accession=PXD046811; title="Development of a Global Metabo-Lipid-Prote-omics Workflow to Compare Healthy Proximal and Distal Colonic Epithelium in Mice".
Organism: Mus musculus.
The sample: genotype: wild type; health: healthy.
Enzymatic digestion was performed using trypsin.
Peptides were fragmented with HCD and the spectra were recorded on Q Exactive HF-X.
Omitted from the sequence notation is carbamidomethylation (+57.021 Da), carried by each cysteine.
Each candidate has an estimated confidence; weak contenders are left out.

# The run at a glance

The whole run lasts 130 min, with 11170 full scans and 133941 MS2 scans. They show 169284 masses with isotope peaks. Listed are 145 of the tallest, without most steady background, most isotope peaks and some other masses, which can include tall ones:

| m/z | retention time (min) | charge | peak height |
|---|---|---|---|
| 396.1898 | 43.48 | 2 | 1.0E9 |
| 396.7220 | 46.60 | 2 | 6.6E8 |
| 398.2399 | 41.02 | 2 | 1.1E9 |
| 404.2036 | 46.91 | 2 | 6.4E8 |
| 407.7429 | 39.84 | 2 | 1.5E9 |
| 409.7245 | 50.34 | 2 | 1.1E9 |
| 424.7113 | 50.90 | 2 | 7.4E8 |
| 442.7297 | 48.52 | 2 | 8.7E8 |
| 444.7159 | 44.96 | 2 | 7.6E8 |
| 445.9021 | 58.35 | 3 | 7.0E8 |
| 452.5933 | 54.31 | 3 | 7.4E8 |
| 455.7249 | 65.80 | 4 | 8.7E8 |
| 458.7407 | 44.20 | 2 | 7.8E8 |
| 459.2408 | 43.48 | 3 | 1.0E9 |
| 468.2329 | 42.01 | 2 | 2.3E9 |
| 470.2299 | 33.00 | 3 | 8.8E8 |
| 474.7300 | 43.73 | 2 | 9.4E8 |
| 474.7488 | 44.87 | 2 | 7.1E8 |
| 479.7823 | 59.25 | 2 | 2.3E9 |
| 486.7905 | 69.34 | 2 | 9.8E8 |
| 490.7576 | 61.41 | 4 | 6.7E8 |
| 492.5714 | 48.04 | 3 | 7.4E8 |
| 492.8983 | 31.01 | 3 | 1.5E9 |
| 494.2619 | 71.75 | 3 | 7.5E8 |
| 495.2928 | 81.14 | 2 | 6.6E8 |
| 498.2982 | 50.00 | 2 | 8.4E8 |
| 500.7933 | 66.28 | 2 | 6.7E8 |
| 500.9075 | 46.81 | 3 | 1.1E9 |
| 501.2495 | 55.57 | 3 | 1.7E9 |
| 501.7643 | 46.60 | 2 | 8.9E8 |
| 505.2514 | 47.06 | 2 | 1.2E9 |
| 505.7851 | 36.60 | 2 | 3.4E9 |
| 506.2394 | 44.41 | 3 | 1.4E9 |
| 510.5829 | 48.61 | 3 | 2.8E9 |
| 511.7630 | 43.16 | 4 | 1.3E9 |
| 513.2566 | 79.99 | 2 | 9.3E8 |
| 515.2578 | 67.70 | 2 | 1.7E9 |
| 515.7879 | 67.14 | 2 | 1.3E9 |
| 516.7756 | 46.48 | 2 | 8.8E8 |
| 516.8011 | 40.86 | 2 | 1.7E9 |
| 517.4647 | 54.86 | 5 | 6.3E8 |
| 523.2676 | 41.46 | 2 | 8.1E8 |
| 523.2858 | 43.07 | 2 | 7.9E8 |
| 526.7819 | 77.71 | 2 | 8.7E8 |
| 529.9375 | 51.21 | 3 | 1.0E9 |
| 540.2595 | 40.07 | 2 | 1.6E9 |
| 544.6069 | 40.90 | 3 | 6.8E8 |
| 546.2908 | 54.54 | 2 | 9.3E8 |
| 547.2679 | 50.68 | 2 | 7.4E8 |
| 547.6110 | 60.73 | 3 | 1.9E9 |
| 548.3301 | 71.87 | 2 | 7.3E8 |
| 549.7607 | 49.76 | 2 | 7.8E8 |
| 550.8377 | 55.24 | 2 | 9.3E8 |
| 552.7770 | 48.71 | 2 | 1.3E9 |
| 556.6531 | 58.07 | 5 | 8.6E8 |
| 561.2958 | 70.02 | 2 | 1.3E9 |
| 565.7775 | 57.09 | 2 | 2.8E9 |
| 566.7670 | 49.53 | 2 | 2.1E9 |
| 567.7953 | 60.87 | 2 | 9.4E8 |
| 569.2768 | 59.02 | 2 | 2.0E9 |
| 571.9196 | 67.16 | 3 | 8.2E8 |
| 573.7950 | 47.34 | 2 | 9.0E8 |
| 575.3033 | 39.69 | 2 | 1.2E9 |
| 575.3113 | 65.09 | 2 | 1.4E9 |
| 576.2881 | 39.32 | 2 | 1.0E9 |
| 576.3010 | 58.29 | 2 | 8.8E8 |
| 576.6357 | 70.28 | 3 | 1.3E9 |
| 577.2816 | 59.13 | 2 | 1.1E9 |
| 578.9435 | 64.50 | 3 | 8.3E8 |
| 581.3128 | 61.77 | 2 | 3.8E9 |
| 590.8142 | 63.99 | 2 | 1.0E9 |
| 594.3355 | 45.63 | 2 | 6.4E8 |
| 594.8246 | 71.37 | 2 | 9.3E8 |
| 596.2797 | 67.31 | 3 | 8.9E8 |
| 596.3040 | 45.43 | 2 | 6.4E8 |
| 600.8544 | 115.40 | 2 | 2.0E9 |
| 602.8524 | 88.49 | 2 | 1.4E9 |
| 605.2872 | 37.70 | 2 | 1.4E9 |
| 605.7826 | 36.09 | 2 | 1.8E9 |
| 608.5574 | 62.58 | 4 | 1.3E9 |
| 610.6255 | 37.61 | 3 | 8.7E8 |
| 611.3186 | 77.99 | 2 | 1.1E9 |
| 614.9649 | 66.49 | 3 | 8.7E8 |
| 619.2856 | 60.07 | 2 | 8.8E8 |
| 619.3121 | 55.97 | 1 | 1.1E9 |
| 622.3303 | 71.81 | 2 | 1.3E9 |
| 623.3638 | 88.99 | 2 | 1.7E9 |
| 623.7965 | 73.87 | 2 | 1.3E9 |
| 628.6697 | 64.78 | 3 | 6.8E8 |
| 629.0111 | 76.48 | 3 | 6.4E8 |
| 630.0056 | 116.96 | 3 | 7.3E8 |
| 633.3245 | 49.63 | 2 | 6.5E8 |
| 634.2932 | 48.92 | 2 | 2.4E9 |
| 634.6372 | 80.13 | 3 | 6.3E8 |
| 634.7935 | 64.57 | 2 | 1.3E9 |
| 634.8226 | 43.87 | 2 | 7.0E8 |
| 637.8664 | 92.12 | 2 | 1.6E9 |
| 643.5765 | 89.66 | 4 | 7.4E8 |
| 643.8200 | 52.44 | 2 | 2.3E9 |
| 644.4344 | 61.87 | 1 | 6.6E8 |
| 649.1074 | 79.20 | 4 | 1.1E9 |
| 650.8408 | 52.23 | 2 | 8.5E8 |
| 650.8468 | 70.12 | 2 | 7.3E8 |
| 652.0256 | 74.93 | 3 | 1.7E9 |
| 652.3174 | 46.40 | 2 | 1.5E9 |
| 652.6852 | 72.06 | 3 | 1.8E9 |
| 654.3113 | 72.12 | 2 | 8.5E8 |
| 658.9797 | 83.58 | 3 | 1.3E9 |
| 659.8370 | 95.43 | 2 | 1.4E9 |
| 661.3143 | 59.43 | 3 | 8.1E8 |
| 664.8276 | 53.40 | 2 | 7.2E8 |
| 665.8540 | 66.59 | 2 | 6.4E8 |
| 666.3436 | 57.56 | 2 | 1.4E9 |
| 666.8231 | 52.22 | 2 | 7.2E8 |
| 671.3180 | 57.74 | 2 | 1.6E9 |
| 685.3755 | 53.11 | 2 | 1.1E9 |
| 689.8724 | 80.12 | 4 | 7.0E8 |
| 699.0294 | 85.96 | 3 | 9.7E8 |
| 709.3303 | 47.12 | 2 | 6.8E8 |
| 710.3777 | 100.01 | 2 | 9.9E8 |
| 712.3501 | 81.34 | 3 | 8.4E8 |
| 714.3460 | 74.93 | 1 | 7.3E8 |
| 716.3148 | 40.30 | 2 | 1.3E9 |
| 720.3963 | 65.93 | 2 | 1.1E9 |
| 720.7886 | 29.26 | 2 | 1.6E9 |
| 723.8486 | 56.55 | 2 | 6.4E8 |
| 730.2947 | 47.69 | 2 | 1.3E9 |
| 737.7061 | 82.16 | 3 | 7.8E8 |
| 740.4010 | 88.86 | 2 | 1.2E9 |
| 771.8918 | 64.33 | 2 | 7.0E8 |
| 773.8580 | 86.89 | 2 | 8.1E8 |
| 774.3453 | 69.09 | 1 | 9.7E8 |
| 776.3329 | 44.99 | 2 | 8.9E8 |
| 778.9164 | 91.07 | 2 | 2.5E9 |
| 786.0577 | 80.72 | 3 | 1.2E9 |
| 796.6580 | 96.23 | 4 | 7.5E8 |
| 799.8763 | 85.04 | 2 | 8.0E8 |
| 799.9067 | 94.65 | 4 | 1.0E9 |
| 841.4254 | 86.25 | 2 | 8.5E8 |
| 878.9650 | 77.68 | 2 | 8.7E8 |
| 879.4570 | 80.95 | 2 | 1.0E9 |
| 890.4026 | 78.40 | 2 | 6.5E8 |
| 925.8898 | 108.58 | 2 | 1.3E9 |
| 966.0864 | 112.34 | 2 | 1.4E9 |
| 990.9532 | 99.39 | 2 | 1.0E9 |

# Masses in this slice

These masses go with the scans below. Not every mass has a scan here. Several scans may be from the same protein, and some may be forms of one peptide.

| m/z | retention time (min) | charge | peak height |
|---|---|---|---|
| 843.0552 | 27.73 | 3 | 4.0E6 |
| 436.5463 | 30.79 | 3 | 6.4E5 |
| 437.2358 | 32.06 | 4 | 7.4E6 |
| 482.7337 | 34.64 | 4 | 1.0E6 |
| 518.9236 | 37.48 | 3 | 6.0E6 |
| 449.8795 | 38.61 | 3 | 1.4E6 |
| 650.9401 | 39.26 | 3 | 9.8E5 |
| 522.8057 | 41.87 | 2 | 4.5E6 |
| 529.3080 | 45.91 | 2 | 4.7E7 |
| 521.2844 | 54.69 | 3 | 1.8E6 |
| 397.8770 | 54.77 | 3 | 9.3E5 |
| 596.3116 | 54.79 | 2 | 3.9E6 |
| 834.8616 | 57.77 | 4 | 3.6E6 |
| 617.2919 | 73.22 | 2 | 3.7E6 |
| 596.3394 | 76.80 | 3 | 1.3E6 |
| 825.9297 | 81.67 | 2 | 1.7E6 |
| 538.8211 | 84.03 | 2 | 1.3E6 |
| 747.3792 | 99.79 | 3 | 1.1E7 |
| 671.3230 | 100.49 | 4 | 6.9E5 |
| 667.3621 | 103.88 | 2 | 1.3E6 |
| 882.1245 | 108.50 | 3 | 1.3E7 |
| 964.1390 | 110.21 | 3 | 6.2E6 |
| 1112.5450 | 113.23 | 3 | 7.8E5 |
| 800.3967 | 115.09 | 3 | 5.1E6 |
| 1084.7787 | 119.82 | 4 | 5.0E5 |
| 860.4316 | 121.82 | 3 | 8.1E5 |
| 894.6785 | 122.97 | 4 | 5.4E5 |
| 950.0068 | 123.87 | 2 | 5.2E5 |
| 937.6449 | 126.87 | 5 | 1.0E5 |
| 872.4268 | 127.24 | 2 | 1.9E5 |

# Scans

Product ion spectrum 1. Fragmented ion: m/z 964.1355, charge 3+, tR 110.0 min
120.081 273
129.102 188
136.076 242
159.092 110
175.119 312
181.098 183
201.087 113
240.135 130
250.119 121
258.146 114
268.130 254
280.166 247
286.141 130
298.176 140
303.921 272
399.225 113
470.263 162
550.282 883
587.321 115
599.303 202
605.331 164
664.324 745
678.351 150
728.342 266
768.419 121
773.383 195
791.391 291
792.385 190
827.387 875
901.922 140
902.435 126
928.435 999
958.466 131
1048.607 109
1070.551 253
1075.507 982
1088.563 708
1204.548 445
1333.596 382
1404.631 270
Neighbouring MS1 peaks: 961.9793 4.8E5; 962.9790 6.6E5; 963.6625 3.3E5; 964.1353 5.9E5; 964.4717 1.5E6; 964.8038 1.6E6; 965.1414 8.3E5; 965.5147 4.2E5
Explained peaks: 175.119 [y1 +R], 550.282 [y4 +PFM], 664.324 [y5 +N], 827.387 [y6 +Y], 928.435 [y7 +T], 1075.507 [y8 +F], 1204.548 [y9 +E], 1333.596 [y10 +E], 1404.631 [y11 +A], 901.922 [y15(2+)], 258.146 [b2 +EK], 605.331 [b5 +YAI], 791.391 [b7 +GE], 1088.563 [b10 +PTV], 240.135 [b2-18], 587.321 [b5-18], 773.383 [b7-18], 1070.551 [b10-18], 678.351 [b13-18(2+)], 958.466 [p-17(3+)], 201.087 [internal AE], 268.130 [internal PST-18], 280.166 [internal PTV-18], 286.141 [internal PST], 298.176 [internal PTV], 399.225 [internal PSTL], 470.263 [internal PSTLA], 599.303 [internal PSTLAE], 120.081 [imm F], 136.076 [imm Y]
ID: EKYAIGEPTVPSTLAEEFTYNPFMR [99%]
Source protein: Hydroxyacylglutathione hydrolase, mitochondrial (Hagh, Q99KB8)

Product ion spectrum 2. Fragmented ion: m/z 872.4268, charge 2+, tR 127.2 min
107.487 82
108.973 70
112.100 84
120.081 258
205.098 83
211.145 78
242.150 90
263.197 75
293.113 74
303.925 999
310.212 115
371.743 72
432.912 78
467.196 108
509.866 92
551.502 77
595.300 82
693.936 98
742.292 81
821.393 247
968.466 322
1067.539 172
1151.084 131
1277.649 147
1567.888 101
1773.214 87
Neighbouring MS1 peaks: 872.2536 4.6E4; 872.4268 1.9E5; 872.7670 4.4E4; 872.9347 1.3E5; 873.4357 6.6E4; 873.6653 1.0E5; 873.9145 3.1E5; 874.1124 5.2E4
Explained peaks: 595.300 [y4], 821.393 [y6 +PE], 968.466 [y7 +F], 1067.539 [y8 +V], 1277.649 [y10 +PL], 205.098 [b2 +FG], 467.196 [b4 +FD], 310.212 [internal PLV], 120.081 [imm F]
ID: FGFDPLVFPEFSWR [90%]
Source protein: Laminin subunit alpha-3 (Lama3, Q61789)

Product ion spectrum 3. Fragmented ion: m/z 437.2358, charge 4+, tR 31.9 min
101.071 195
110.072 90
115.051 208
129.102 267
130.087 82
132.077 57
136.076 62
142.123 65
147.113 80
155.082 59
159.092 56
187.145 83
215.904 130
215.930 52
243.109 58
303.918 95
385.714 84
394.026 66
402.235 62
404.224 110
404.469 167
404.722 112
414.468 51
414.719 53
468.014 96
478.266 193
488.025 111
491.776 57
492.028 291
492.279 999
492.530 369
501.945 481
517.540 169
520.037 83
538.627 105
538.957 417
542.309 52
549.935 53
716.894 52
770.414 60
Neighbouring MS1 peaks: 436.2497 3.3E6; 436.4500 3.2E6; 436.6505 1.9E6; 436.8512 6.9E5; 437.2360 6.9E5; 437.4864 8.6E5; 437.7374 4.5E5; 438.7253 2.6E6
Explained peaks: 147.113 [y1 +K], 770.414 [y7], 385.714 [y7(2+)], 716.894 [y13(2+)], 478.266 [y13(3+)], 501.945 [y14(3+) +A], 115.051 [b2 +GG], 243.109 [b3 +Q], 129.102 [y1-18], 130.087 [y1-17], 101.071 [imm Q], 110.072 [imm H], 159.092 [imm W]
ID: GGQAGSHRPKPGPVSWK [90%]
Source protein: Protein SCO1 homolog, mitochondrial (Sco1, Q5SUC9)

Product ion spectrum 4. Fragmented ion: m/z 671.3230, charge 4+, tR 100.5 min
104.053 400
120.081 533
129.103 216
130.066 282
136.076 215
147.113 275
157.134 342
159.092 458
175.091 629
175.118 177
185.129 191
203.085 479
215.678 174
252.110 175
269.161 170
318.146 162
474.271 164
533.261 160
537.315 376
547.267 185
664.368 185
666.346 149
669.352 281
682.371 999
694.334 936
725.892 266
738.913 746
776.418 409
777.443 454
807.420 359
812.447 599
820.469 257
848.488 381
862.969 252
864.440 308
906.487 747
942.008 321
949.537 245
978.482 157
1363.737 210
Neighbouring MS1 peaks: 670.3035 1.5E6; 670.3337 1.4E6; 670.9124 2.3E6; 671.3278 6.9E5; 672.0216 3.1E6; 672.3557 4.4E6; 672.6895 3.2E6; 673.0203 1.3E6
Explained peaks: 175.118 [y1 +R], 474.271 [y4 +GLE], 669.352 [y11(2+)], 725.892 [y12(2+) +L], 776.418 [y13(2+) +T], 252.110 [b2 +NH], 120.081 [imm F], 136.076 [imm Y], 159.092 [imm W]
ID: NHYVDDNSWTLFEHLSHIGLER [90%]
Source protein: Growth factor receptor-bound protein 14 (Grb14, Q9JLM9)

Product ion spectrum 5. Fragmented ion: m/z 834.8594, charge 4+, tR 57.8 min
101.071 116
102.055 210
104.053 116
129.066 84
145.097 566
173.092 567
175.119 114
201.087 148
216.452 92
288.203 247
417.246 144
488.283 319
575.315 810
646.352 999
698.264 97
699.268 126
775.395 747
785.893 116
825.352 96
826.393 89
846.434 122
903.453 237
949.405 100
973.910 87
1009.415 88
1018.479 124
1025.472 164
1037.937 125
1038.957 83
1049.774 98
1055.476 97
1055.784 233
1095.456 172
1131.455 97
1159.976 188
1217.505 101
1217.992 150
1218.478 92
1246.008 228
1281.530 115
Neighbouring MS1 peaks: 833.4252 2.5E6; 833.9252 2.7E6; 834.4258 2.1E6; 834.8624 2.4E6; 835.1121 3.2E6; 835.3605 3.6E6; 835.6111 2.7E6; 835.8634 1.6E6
Explained peaks: 175.119 [y1 +R], 288.203 [y2 +L], 417.246 [y3 +E], 488.283 [y4 +A], 575.315 [y5 +S], 646.352 [y6 +A], 775.395 [y7 +E], 846.434 [y8 +A], 903.453 [y9 +G], 1018.479 [y10 +N(deam)], 173.092 [b2 +TA], 1025.472 [b10], 973.910 [b18(2+)], 1037.937 [b19(2+) +Q], 1095.456 [b20(2+) +D], 1159.976 [b21(2+) +E], 1246.008 [b23(2+) +N(deam)G], 1281.530 [b24(2+) +A], 145.097 [a2], 129.066 [internal GA], 201.087 [internal AE], 101.071 [imm Q], 102.055 [imm E], 104.053 [imm M]
ID: TAMSTPHVAEPAENEHDEQDEN(deam)GAEASAELR [99%]
Source protein: Moesin (Msn, P26041)

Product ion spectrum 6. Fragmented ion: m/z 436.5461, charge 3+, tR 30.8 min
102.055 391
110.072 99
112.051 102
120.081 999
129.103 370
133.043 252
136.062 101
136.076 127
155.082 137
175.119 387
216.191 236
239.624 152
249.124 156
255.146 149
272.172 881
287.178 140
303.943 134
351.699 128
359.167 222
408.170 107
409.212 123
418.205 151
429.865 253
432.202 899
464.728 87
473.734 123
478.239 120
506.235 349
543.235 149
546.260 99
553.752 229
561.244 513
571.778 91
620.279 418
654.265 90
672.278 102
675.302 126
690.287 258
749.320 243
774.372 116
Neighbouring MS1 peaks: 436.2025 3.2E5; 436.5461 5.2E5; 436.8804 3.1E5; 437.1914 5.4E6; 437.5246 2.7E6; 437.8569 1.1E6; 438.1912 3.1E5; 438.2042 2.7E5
Explained peaks: 175.119 [y1 +R], 418.205 [y4 +GGE], 546.260 [y5 +Q], 675.302 [y6 +E], 774.372 [y7 +V], 571.778 [y10-18(2+)], 249.124 [a2], 102.055 [imm E], 120.081 [imm F]
ID: FEEKVEQGGER [99%]
Source protein: Electrogenic sodium bicarbonate cotransporter 1 (Slc4a4, O88343)
Probable co-eluting peptide: SRDFNEECPR/3 at m/z 437.19, with 272.172 [y2], 359.167 [b3], 432.202 [y3], 506.235 [b4], 561.244 [y4], 620.279 [b5], 690.287 [y5], 749.320 [b6]

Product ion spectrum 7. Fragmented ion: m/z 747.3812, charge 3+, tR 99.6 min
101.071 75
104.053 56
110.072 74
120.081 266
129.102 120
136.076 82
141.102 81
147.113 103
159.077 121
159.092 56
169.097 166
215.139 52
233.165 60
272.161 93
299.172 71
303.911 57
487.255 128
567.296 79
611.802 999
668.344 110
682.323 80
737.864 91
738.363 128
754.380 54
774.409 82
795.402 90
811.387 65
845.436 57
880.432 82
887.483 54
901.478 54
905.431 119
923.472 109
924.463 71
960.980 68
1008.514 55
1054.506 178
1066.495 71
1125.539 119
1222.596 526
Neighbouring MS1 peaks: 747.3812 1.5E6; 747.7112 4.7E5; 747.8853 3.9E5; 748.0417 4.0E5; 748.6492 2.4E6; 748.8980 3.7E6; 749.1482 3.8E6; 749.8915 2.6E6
Explained peaks: 147.113 [y1 +K], 487.255 [y4 +PQD], 774.409 [y7 +SSL], 887.483 [y8 +L], 901.478 [b8], 1222.596 [b11 +FSS], 611.802 [b11(2+)], 129.102 [y1-18], 215.139 [internal TL], 101.071 [imm Q], 104.053 [imm M], 120.081 [imm F]
ID: SRLENSTLFSSMLSSLPQDK [90%]
Source protein: Crystallin beta-gamma domain containing 1 (Crybg1, A0A0G2JG52)

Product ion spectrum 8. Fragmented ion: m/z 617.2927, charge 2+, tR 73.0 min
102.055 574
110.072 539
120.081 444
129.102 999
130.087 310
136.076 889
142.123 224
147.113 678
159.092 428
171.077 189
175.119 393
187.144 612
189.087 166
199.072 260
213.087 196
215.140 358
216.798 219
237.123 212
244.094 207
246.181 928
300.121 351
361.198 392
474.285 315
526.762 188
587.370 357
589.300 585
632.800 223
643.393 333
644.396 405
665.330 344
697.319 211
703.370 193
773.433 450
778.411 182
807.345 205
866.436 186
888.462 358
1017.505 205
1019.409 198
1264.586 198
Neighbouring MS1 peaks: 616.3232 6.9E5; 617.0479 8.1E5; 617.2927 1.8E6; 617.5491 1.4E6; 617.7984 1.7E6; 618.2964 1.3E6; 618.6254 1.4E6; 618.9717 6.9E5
Explained peaks: 175.119 [y1 +R], 361.198 [y2 +W], 474.285 [y3 +L], 587.370 [y4 +L], 773.433 [y6 +GE], 888.462 [y7 +D], 1017.505 [y8 +E], 199.072 [b2-18], 102.055 [a1], 189.087 [a2], 159.092 [imm W]
ID: ESEDGELLWR [99%]
Source protein: Regulator of microtubule dynamics protein 1 (Rmdn1, Q9DCV4)

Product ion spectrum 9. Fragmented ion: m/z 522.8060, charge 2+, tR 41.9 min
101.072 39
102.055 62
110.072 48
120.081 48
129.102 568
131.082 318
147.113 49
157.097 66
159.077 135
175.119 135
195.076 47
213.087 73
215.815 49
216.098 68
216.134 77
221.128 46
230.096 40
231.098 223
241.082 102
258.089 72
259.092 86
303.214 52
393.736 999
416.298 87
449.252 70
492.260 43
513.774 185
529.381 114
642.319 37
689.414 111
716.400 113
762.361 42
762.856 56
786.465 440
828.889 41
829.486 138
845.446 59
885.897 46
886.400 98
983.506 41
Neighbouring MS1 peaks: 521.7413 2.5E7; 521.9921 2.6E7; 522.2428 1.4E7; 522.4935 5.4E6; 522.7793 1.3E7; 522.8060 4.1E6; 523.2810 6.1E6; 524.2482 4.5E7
Explained peaks: 147.113 [y1 +K], 716.400 [y6], 829.486 [y7 +L], 216.134 [b2 +SK], 129.102 [y1-18], 101.072 [imm Q], 102.055 [imm E]
ID: SKLEQQLAK [55%]; else EEIEKLRK [10%]; else anything else [35%]
Source protein: Coronin-1C (Coro1c, Q9WUM4), if the peptide is right

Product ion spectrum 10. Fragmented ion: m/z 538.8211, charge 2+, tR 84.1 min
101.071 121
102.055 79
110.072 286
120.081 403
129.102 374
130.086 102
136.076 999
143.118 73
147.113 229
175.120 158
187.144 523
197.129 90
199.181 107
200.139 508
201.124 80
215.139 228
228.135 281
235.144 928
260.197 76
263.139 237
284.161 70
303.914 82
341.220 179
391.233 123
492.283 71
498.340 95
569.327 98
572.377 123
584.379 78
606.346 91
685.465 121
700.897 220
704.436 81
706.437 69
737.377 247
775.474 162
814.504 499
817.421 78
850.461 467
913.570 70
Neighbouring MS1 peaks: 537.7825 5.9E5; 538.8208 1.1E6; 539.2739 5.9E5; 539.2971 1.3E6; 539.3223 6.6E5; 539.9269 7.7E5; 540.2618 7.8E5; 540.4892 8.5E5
Explained peaks: 147.113 [y1 +K], 391.233 [y3 +PF], 492.283 [y4 +T], 704.436 [y6 +VI], 775.474 [y7 +A], 129.102 [y1-18], 130.086 [y1-17], 284.161 [b3-18], 120.081 [imm F]
ID: TSIAVITPFK [85%]; else anything else [15%]
Source protein: Nucleolar and spindle-associated protein 1 (Nusap1, Q9ERH4)

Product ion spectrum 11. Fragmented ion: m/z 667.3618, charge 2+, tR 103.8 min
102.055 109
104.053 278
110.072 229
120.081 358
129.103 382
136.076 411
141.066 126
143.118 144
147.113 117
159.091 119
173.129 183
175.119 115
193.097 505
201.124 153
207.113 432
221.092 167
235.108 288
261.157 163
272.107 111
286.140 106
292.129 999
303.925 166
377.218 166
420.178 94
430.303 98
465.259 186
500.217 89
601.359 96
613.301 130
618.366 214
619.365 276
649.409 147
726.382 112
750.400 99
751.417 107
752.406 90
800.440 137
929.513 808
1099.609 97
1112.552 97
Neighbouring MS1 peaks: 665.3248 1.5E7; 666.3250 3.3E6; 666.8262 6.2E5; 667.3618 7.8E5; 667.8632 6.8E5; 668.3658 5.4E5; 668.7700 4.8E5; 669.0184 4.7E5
Explained peaks: 147.113 [y1 +K], 430.303 [y4 +LLG], 929.513 [y9], 465.259 [y9(2+)], 1099.609 [y11 +GL], 235.108 [b2 +SF], 292.129 [b3 +G], 129.103 [y1-18], 207.113 [a2], 500.217 [internal PGDMV], 613.301 [internal PGDMVL], 104.053 [imm M], 120.081 [imm F]
ID: SFGLPGDMVLLGK [90%]
Source protein: Laminin subunit alpha-3 (Lama3, Q61789)

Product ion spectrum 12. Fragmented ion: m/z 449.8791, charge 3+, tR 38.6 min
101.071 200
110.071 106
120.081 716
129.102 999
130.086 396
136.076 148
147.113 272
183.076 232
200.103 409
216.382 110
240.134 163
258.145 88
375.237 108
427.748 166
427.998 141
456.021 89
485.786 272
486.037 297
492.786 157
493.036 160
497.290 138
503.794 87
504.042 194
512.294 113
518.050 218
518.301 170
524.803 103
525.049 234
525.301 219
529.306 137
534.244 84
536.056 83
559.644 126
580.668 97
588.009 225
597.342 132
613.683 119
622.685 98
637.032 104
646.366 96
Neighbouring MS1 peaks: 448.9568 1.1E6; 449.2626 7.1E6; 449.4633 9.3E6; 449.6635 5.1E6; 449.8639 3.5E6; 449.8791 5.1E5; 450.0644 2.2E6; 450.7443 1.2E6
Explained peaks: 375.237 [y3 +SIR], 512.294 [y4 +H], 101.071 [a1], 110.071 [imm H], 136.076 [imm Y]
ID: QNNAYNMHSIR [60%]; else anything else [40%]
Source protein: Serine/threonine-protein phosphatase 2A 56 kDa regulatory subunit alpha isoform (Ppp2r5a, Q6PD03), if the peptide is right

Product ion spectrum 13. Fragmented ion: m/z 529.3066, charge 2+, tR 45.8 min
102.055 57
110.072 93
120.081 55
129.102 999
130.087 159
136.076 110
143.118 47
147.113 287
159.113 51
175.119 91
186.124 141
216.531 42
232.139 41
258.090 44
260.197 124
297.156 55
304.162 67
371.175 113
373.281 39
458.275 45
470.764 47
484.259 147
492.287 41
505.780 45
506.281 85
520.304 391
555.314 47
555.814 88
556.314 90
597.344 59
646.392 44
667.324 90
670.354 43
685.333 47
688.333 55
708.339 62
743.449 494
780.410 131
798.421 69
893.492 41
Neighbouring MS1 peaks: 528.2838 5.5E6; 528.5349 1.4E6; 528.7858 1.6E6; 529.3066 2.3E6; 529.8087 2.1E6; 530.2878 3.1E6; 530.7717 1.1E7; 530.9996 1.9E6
Explained peaks: 147.113 [y1 +K], 260.197 [y2 +I], 373.281 [y3 +I], 646.392 [y5 +CI], 743.449 [y6 +P], 685.333 [b6], 798.421 [b7 +I], 129.102 [y1-18], 130.087 [y1-17], 297.156 [b3-18], 667.324 [b6-18], 780.410 [b7-18], 893.492 [b8-18], 102.055 [a1], 520.304 [p-18(2+)], 186.124 [internal GK], 258.090 [internal PC], 371.175 [internal PCI], 484.259 [internal PCII], 597.344 [internal PCIII]
ID: EGKPCIIIK [99%]
Source protein: Sodium/potassium-transporting ATPase subunit beta-1 (Atp1b1, P14094)

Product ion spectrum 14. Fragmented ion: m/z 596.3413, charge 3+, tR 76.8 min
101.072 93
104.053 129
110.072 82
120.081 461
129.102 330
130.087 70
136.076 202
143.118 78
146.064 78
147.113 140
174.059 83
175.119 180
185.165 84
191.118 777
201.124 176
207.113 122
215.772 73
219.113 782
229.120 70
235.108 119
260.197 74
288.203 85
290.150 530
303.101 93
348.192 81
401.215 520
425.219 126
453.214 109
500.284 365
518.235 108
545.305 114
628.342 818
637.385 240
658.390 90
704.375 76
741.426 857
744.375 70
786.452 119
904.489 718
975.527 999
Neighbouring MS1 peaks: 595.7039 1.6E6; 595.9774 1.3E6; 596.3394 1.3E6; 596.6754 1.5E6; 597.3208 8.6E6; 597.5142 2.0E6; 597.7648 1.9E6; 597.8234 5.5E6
Explained peaks: 175.119 [y1 +R], 288.203 [y2 +I], 545.305 [y4 +EQ], 658.390 [y5 +L], 786.452 [y7 +GA], 101.072 [imm Q]
ID: SKLQGLSVSTGALEQIR [90%]
Source protein: Laminin subunit alpha-3 (Lama3, Q61789)
Probable co-eluting peptide: AFAYLQVPER/2 at m/z 597.32, with 219.113 [b2], 290.150 [b3], 401.215 [y3], 453.214 [b4], 500.284 [y4], 628.342 [y5], 741.426 [y6], 904.489 [y7], 975.527 [y8]

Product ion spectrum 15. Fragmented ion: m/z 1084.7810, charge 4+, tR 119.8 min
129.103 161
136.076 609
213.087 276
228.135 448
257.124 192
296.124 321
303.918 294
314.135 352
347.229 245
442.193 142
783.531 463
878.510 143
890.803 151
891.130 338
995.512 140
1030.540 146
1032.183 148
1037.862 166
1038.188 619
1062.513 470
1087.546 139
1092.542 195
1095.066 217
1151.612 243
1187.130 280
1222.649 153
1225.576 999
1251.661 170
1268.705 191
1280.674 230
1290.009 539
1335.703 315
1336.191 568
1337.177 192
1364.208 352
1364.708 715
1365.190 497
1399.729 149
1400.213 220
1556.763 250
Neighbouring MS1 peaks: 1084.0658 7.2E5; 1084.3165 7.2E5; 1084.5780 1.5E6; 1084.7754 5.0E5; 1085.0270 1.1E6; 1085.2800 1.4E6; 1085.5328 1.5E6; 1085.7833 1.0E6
Explained peaks: 347.229 [y3 +SLK], 783.531 [y7], 1030.540 [y18(2+)], 1095.066 [y19(2+) +E], 1151.612 [y20(2+) +L], 1187.130 [y21(2+) +A], 1222.649 [y22(2+) +A], 1335.703 [y24(2+) +PE], 890.803 [y24(3+)], 1364.208 [y25(2+) +G], 1399.729 [y26(2+) +A], 1037.862 [y29(3+) +PDT], 1062.513 [b9], 1225.576 [b10 +Y], 129.103 [y1-18], 314.135 [b3-17], 213.087 [internal PD], 442.193 [internal PDTAG], 136.076 [imm Y], 891.130 [y24(3+)+i], 1364.708 [y25(2+)+i]
ID: KSDLFQDDLYPDTAGPEAALEAEEWFEGKNADPILISLK [90%]
Source protein: Coronin-1C (Coro1c, Q9WUM4)

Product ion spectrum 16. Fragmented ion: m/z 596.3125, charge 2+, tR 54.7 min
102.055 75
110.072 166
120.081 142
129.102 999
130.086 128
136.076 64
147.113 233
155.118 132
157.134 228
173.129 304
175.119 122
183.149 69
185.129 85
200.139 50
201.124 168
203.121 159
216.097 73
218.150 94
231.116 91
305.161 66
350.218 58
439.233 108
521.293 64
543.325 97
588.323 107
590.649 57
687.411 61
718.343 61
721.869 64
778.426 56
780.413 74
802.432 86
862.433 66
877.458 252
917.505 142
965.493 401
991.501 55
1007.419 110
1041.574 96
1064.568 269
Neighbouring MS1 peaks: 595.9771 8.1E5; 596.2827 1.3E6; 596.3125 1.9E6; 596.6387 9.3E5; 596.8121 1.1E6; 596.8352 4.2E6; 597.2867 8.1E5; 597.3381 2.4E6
Explained peaks: 147.113 [y1 +K], 877.458 [y7], 439.233 [y7(2+)], 991.501 [y8 +N], 201.124 [b2 +SL], 129.102 [y1-18], 130.086 [y1-17], 173.129 [a2], 110.072 [imm H], 120.081 [imm F], 136.076 [imm Y]
ID: SLNPSFYHVK [90%]
Source protein: Serine protease 30 (Prss30, Q9QYZ9)
Probable co-eluting peptide: KVYDLNEIAK/2 at m/z 596.83, with 218.150 [y2], 802.432 [y7], 862.433 [b7], 965.493 [y8], 1064.568 [y9]

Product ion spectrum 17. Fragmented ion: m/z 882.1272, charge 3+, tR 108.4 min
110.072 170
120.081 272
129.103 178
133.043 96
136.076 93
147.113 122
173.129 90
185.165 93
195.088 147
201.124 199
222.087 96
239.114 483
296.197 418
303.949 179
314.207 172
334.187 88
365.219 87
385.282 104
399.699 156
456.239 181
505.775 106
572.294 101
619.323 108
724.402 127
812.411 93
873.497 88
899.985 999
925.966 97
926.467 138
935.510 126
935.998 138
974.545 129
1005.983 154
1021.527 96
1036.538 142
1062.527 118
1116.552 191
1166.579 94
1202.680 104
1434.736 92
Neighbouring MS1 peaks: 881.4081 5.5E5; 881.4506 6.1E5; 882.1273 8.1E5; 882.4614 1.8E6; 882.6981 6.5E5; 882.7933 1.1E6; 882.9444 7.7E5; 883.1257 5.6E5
Explained peaks: 147.113 [y1 +K], 873.497 [y8], 974.545 [y9 +T], 1202.680 [y11 +DL], 1434.736 [y13 +TM], 899.985 [y17(2+)], 935.510 [y18(2+) +A], 1036.538 [y20(2+) +DS], 1116.552 [y21(2+) +C], 201.124 [b2 +LS], 314.207 [b3 +L], 129.103 [y1-18], 296.197 [b3-18], 173.129 [a2], 365.219 [internal PGPI], 133.043 [imm C(cam)]
ID: LSLVCDSAPGPITMDLTGDLEALKK [90%]
Source protein: Rho GDP-dissociation inhibitor 2 (Arhgdib, Q61599)

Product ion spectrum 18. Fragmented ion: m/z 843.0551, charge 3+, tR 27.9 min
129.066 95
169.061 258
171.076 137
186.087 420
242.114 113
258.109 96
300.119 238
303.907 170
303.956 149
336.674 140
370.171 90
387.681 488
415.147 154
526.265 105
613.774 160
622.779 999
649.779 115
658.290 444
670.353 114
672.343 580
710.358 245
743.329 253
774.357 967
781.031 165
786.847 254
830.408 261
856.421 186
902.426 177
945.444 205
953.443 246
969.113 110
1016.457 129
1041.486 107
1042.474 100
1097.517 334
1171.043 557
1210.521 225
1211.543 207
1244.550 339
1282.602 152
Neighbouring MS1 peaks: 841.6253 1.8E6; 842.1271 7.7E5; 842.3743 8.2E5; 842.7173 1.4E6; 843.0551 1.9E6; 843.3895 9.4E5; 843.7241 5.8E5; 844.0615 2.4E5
Explained peaks: 1097.517 [y9], 1244.550 [y10 +F], 622.779 [y10(2+)], 1016.457 [y17(2+)], 613.774 [y10-18(2+)], 856.421 [y14-18(2+)]
ID: KDHN(deam)SNTEVEKFSEVFSNMQR [35%]; else anything else [65%]
Source protein: E3 ubiquitin-protein ligase RNF213 (Rnf213, E9Q555), if the peptide is right

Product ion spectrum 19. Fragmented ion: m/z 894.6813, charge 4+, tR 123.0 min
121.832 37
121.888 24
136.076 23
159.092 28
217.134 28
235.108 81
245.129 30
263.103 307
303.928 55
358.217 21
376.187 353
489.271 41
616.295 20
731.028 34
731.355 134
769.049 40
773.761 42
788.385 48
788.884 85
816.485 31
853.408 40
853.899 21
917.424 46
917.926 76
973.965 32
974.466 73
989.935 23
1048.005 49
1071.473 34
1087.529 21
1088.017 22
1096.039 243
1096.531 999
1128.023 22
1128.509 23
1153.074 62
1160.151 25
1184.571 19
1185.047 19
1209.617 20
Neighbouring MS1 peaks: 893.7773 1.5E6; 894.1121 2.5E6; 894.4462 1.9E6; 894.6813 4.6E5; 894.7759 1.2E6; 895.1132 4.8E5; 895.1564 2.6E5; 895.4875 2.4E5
Explained peaks: 989.935 [y16(2+)], 1071.473 [y17(2+) +Y], 1128.023 [y18(2+) +I], 1184.571 [y19(2+) +L], 136.076 [imm Y], 159.092 [imm W]
ID: TDKDYLGQWVLIYFGFTHCPDICPEELEK with an M+2 precursor [55%]; else anything else [45%]
Source protein: Protein SCO1 homolog, mitochondrial (Sco1, Q5SUC9), if the peptide is right

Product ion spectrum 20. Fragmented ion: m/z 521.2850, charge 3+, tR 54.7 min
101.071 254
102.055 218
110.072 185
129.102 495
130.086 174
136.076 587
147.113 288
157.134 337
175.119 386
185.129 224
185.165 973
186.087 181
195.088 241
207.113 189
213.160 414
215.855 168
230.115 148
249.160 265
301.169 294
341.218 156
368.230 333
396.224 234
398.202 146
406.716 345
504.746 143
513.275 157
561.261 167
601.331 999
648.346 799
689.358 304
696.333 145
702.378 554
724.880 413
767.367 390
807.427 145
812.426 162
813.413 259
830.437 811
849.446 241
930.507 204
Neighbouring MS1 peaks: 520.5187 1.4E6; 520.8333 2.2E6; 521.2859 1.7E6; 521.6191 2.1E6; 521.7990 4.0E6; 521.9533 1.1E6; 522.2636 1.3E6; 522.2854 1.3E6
Explained peaks: 147.113 [y1 +K], 930.507 [y7], 689.358 [y11(2+)], 724.880 [y12(2+) +A], 185.129 [b2 +IA], 129.102 [y1-18], 130.086 [y1-17], 157.134 [a2], 102.055 [imm E], 110.072 [imm H], 136.076 [imm Y]
ID: IANAYVIKEHFEK [90%]
Source protein: Regulator of microtubule dynamics protein 1 (Rmdn1, Q9DCV4)
Probable co-eluting peptide: LVQTPLTDR/2 at m/z 521.80, with 175.119 [y1], 213.160 [b2], 341.218 [b3], 601.331 [y5], 702.378 [y6], 830.437 [y7]

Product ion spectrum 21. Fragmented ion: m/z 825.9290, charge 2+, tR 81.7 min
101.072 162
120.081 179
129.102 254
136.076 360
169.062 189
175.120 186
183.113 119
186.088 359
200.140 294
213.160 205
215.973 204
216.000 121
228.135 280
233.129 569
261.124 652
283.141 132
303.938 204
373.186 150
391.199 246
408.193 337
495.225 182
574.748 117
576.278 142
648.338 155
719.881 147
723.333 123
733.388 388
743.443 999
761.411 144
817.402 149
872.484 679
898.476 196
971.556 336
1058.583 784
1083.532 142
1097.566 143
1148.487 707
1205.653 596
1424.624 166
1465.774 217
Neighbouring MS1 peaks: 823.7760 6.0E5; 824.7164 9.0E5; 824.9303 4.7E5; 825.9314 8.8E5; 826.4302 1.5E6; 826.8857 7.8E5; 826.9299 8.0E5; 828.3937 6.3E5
Explained peaks: 175.120 [y1 +R], 743.443 [y7], 872.484 [y8 +E], 971.556 [y9 +V], 1058.583 [y10 +S], 1205.653 [y11 +F], 1465.774 [y13 +PY], 733.388 [y13(2+)], 186.088 [b2 +GQ], 283.141 [b3 +P], 169.062 [b2-17], 213.160 [internal VI], 233.129 [internal PY-28], 261.124 [internal PY], 408.193 [internal PYF], 495.225 [internal PYFS], 723.333 [internal PYFSVE], 101.072 [imm Q], 120.081 [imm F], 136.076 [imm Y]
ID: GQPYFSVEPTTGVIR [99%]
Source protein: Cadherin 19, type 2 (Cdh19, E9Q3A7)

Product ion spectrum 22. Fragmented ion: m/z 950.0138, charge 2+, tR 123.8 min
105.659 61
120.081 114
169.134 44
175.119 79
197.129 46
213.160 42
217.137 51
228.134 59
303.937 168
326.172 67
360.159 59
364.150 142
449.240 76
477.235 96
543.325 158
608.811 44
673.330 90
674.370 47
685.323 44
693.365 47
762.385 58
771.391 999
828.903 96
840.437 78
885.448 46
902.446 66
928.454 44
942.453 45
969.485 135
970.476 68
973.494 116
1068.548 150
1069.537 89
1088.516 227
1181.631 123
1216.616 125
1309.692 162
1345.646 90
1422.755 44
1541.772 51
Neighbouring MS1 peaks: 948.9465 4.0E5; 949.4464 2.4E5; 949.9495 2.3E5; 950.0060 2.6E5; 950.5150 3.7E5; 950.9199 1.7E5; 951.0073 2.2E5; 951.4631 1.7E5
Explained peaks: 175.119 [y1 +R], 693.365 [y5], 840.437 [y6 +F], 969.485 [y7 +E], 1068.548 [y8 +V], 1181.631 [y9 +L], 1309.692 [y10 +Q], 364.150 [b3 +FTD], 477.235 [b4 +L], 449.240 [a4], 120.081 [imm F]
ID: FTDLIQLVEFYQLNR [90%]
Source protein: Growth factor receptor-bound protein 14 (Grb14, Q9JLM9)

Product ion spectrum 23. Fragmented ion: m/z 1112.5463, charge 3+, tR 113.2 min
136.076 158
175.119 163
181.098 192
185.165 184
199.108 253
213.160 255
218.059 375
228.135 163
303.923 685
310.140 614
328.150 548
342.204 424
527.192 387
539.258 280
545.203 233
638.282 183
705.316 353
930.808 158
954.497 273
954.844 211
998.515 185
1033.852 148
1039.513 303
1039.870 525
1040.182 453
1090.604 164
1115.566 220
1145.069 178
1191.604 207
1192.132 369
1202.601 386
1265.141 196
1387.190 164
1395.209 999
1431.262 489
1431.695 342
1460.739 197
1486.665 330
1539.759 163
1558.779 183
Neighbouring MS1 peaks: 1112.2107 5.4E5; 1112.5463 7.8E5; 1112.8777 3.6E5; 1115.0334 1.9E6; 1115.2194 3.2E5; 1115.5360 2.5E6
Explained peaks: 175.119 [y1 +R], 705.316 [y5], 1115.566 [y9], 1202.601 [y10 +S], 1539.759 [y13 +HSI], 1191.604 [y22(2+)], 1265.141 [y23(2+) +F], 1395.209 [y25(2+) +PY], 1558.779 [y28(2+) +PTE], 218.059 [b2 +GC], 545.203 [b5 +PTE], 527.192 [b5-18], 310.140 [internal PTE-18], 328.150 [internal PTE], 136.076 [imm Y]
ID: GCPTEPYFGSLSALVSQHSISPISLPCCLR with an M+2 precursor [90%]
Source protein: Tensin-2 (Tns2, Q8CGB6)

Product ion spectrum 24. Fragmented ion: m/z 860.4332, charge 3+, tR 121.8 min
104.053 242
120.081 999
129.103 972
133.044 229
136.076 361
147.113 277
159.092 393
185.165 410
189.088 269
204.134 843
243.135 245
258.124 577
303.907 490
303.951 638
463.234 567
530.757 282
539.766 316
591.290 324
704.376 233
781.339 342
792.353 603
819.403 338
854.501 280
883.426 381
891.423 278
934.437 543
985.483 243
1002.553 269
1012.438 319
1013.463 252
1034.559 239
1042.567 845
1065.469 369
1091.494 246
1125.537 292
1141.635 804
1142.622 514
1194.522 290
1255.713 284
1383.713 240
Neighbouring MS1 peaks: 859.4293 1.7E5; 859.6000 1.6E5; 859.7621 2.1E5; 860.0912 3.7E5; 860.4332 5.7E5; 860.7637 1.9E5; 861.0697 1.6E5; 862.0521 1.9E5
Explained peaks: 147.113 [y1 +K], 204.134 [y2 +G], 463.234 [y4 +CV], 591.290 [y5 +Q], 704.376 [y6 +I], 819.403 [y7 +D], 934.437 [y8 +D], 1065.469 [y9 +M], 1194.522 [y10 +E], 891.423 [y15(2+)], 258.124 [b2 +AW], 1042.567 [b8], 1141.635 [b9 +V], 129.103 [y1-18], 985.483 [b16-17(2+)], 243.135 [internal LE], 104.053 [imm M], 120.081 [imm F], 133.044 [imm C(cam)], 159.092 [imm W]
ID: AWVWRPFVVLEEMDDIQCVGK with an M+2 precursor [99%]
Source protein: Cadherin 19, type 2 (Cdh19, E9Q3A7)

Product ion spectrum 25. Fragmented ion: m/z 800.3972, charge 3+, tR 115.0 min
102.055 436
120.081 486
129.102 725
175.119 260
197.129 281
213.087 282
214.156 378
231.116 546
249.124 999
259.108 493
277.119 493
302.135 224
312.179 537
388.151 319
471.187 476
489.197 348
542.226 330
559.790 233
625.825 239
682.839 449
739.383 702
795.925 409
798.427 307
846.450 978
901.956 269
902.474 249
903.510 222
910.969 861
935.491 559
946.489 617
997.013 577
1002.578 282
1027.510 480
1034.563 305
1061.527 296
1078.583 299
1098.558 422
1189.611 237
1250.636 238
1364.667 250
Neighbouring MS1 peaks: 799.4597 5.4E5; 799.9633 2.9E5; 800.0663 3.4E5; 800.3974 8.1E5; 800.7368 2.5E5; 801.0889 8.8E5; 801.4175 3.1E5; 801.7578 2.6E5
Explained peaks: 175.119 [y1 +R], 312.179 [y2 +H], 798.427 [y6], 935.491 [y7 +H], 1034.563 [y8 +V], 1250.636 [y10 +SE], 625.825 [y10(2+)], 1364.667 [y11 +N], 682.839 [y11(2+)], 739.383 [y12(2+) +L], 795.925 [y13(2+) +L], 846.450 [y14(2+) +T], 910.969 [y15(2+) +E], 946.489 [y16(2+) +A], 997.013 [y17(2+) +T], 1061.527 [y18(2+) +E], 277.119 [b2 +EF], 901.956 [y15-18(2+)], 259.108 [b2-18], 388.151 [b3-18], 489.197 [b4-18], 102.055 [a1], 249.124 [a2], 302.135 [internal ETA], 120.081 [imm F]
ID: EFETAETLLNSEVHMLLEHR with an M+1 precursor [90%]

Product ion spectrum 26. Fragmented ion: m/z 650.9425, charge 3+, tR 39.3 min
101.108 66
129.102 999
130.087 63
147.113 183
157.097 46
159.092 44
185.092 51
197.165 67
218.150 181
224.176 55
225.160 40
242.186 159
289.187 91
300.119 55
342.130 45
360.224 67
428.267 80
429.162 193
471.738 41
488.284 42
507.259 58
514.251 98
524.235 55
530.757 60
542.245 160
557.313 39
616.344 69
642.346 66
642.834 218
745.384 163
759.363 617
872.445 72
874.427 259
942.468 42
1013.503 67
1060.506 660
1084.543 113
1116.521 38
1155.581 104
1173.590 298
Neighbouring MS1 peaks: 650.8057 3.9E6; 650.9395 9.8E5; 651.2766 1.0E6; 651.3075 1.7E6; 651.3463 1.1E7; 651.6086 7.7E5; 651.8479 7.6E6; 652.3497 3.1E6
Explained peaks: none
ID: CLCRPGVEGPQCDSCR [60%]; else EAPANEDEDAGEDSM(ox)KVK [10%]; else anything else [30%]
Source protein: Laminin subunit alpha-3 (Lama3, Q61789), if the peptide is right
Probable co-eluting peptide: KLWEEQQAAAK/2 at m/z 651.35, with 147.113 [y1], 218.150 [y2], 242.186 [b2], 289.187 [y3], 360.224 [y4], 428.267 [b3], 488.284 [y5], 616.344 [y6], 745.384 [y7], 874.427 [y8], 942.468 [b7], 1013.503 [b8], 1060.506 [y9], 1084.543 [b9], 1155.581 [b10], 1173.590 [y10]

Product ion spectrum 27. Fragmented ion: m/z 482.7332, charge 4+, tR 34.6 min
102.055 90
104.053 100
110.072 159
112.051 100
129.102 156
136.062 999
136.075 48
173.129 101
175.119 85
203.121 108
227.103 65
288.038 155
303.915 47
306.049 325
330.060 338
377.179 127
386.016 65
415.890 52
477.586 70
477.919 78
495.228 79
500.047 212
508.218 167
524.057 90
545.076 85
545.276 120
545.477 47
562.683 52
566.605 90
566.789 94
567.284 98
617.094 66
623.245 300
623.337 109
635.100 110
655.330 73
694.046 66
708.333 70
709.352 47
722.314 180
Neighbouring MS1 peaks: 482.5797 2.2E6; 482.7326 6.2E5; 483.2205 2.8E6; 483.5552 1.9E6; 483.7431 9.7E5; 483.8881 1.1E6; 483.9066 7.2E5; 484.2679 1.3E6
Explained peaks: 175.119 [y1 +R], 495.228 [y9(2+)], 566.605 [y16(3+)], 203.121 [a2], 102.055 [imm E], 104.053 [imm M], 110.072 [imm H]
ID: MVSQSHAVVPEGADKGCR [60%]; else anything else [40%]
Source protein: Macrophage mannose receptor 1 (Mrc1, Q61830), if the peptide is right
Probable co-eluting peptide: EKNQPEVDMSDR/3 at m/z 483.22, with 377.179 [y3], 508.218 [y4], 623.245 [y5], 722.314 [y6]

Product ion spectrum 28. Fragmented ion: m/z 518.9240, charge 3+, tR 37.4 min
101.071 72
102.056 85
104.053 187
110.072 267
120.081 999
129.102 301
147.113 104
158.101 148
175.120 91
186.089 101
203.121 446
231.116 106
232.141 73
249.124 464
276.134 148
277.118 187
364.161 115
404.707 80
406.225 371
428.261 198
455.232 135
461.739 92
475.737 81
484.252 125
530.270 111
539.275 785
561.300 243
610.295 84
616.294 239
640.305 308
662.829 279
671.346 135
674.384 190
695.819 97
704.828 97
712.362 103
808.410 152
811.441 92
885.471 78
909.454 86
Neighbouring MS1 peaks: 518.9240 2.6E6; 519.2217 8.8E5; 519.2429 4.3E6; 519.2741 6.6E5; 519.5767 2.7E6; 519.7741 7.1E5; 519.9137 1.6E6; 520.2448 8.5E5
Explained peaks: 147.113 [y1 +K], 616.294 [y6], 885.471 [y9 +AVV], 662.829 [y13(2+)], 712.362 [y14(2+) +V], 231.116 [b2 +MV], 704.828 [b14(2+)], 129.102 [y1-18], 695.819 [b14-18(2+)], 203.121 [a2], 101.071 [imm Q], 102.056 [imm E], 104.053 [imm M], 110.072 [imm H]
ID: MVSQSHAVVPEGADK [90%]
Source protein: Macrophage mannose receptor 1 (Mrc1, Q61830)
Probable co-eluting peptide: FESDPATHNEPGVR/3 at m/z 519.24, with 175.120 [y1], 277.118 [b2], 428.261 [y4], 671.346 [y6], 808.410 [y7], 909.454 [y8]

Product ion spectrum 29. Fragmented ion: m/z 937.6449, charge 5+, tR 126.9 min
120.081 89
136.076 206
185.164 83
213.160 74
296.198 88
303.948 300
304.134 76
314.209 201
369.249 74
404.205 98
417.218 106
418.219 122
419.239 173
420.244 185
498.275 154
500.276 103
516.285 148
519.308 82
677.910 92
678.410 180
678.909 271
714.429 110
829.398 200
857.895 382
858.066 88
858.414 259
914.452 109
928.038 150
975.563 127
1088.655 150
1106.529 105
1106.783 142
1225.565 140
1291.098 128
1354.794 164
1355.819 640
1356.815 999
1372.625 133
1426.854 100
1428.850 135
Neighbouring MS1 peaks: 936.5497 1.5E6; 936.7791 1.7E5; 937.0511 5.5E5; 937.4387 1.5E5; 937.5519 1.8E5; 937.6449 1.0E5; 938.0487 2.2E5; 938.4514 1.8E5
Explained peaks: 829.398 [y14(2+)], 857.895 [y15(2+) +G], 914.452 [y16(2+) +I], 1225.565 [b21(2+)], 1291.098 [b22(2+) +M], 1372.625 [b23(2+) +Y], 500.276 [y4-17], 120.081 [imm F], 136.076 [imm Y]
ID: VYYSPGPKDEDEDYIVDHTIIMYLIGPDGEFLDYFGQNKK [60%]; else anything else [40%]
Source protein: Protein SCO1 homolog, mitochondrial (Sco1, Q5SUC9), if the peptide is right

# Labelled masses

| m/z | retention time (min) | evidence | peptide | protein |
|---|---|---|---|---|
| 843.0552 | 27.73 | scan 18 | KDHN(deam)SNTEVEKFSEVFSNMQR (only a guess) | Rnf213, if the peptide is right |
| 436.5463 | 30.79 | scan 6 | FEEKVEQGGER | Slc4a4 |
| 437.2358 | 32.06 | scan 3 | GGQAGSHRPKPGPVSWK | Sco1 |
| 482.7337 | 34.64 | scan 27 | MVSQSHAVVPEGADKGCR (uncertain) | Mrc1, if the peptide is right |
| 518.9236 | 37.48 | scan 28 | MVSQSHAVVPEGADK | Mrc1 |
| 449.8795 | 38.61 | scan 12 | QNNAYNMHSIR (uncertain) | Ppp2r5a, if the peptide is right |
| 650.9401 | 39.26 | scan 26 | CLCRPGVEGPQCDSCR (uncertain) | Lama3, if the peptide is right |
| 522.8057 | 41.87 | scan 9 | SKLEQQLAK (uncertain) | Coro1c, if the peptide is right |
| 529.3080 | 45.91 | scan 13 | EGKPCIIIK | Atp1b1 |
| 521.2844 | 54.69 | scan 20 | IANAYVIKEHFEK | Rmdn1 |
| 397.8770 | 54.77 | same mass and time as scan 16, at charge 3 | SLNPSFYHVK | Prss30 |
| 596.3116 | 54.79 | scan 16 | SLNPSFYHVK | Prss30 |
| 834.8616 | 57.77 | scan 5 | TAMSTPHVAEPAENEHDEQDEN(deam)GAEASAELR | Msn |
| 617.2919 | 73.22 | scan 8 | ESEDGELLWR | Rmdn1 |
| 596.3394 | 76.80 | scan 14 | SKLQGLSVSTGALEQIR | Lama3 |
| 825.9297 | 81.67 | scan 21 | GQPYFSVEPTTGVIR | Cdh19 |
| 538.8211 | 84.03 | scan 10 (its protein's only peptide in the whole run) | TSIAVITPFK | Nusap1 (rests on one peptide) |
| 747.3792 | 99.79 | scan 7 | SRLENSTLFSSMLSSLPQDK | Crybg1 |
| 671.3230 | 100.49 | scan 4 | NHYVDDNSWTLFEHLSHIGLER | Grb14 |
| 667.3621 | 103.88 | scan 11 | SFGLPGDMVLLGK | Lama3 |
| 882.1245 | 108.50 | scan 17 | LSLVCDSAPGPITMDLTGDLEALKK | Arhgdib |
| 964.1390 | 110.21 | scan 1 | EKYAIGEPTVPSTLAEEFTYNPFMR | Hagh |
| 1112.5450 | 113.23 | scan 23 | GCPTEPYFGSLSALVSQHSISPISLPCCLR with an M+2 precursor | Tns2 |
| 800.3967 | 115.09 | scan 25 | EFETAETLLNSEVHMLLEHR with an M+1 precursor | - |
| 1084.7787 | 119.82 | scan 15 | KSDLFQDDLYPDTAGPEAALEAEEWFEGKNADPILISLK | Coro1c |
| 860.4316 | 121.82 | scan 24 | AWVWRPFVVLEEMDDIQCVGK with an M+2 precursor | Cdh19 |
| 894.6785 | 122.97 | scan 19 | TDKDYLGQWVLIYFGFTHCPDICPEELEK with an M+2 precursor (uncertain) | Sco1, if the peptide is right |
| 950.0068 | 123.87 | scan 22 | FTDLIQLVEFYQLNR | Grb14 |
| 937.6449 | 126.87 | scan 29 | VYYSPGPKDEDEDYIVDHTIIMYLIGPDGEFLDYFGQNKK (uncertain) | Sco1, if the peptide is right |
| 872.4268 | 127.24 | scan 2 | FGFDPLVFPEFSWR | Lama3 |

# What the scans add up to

- Scans 2, 11 and 14: 3 peptides of Laminin subunit alpha-3 (Lama3, Q61789). These scans cover residues 743-756, 1539-1551 and 1842-1858 of its 3330 residues. Scan 26 may belong here too.
- Scans 4 and 22: 2 peptides of Growth factor receptor-bound protein 14 (Grb14, Q9JLM9). These scans cover residues 139-160 and 508-522 of its 538 residues.
- Scans 8 and 20: 2 peptides of Regulator of microtubule dynamics protein 1 (Rmdn1, Q9DCV4). These scans cover residues 106-115 and 179-191 of its 305 residues.
- Scans 21 and 24: 2 peptides of Cadherin 19, type 2 (Cdh19, E9Q3A7). These scans cover residues 44-64 and 191-205 of its 770 residues.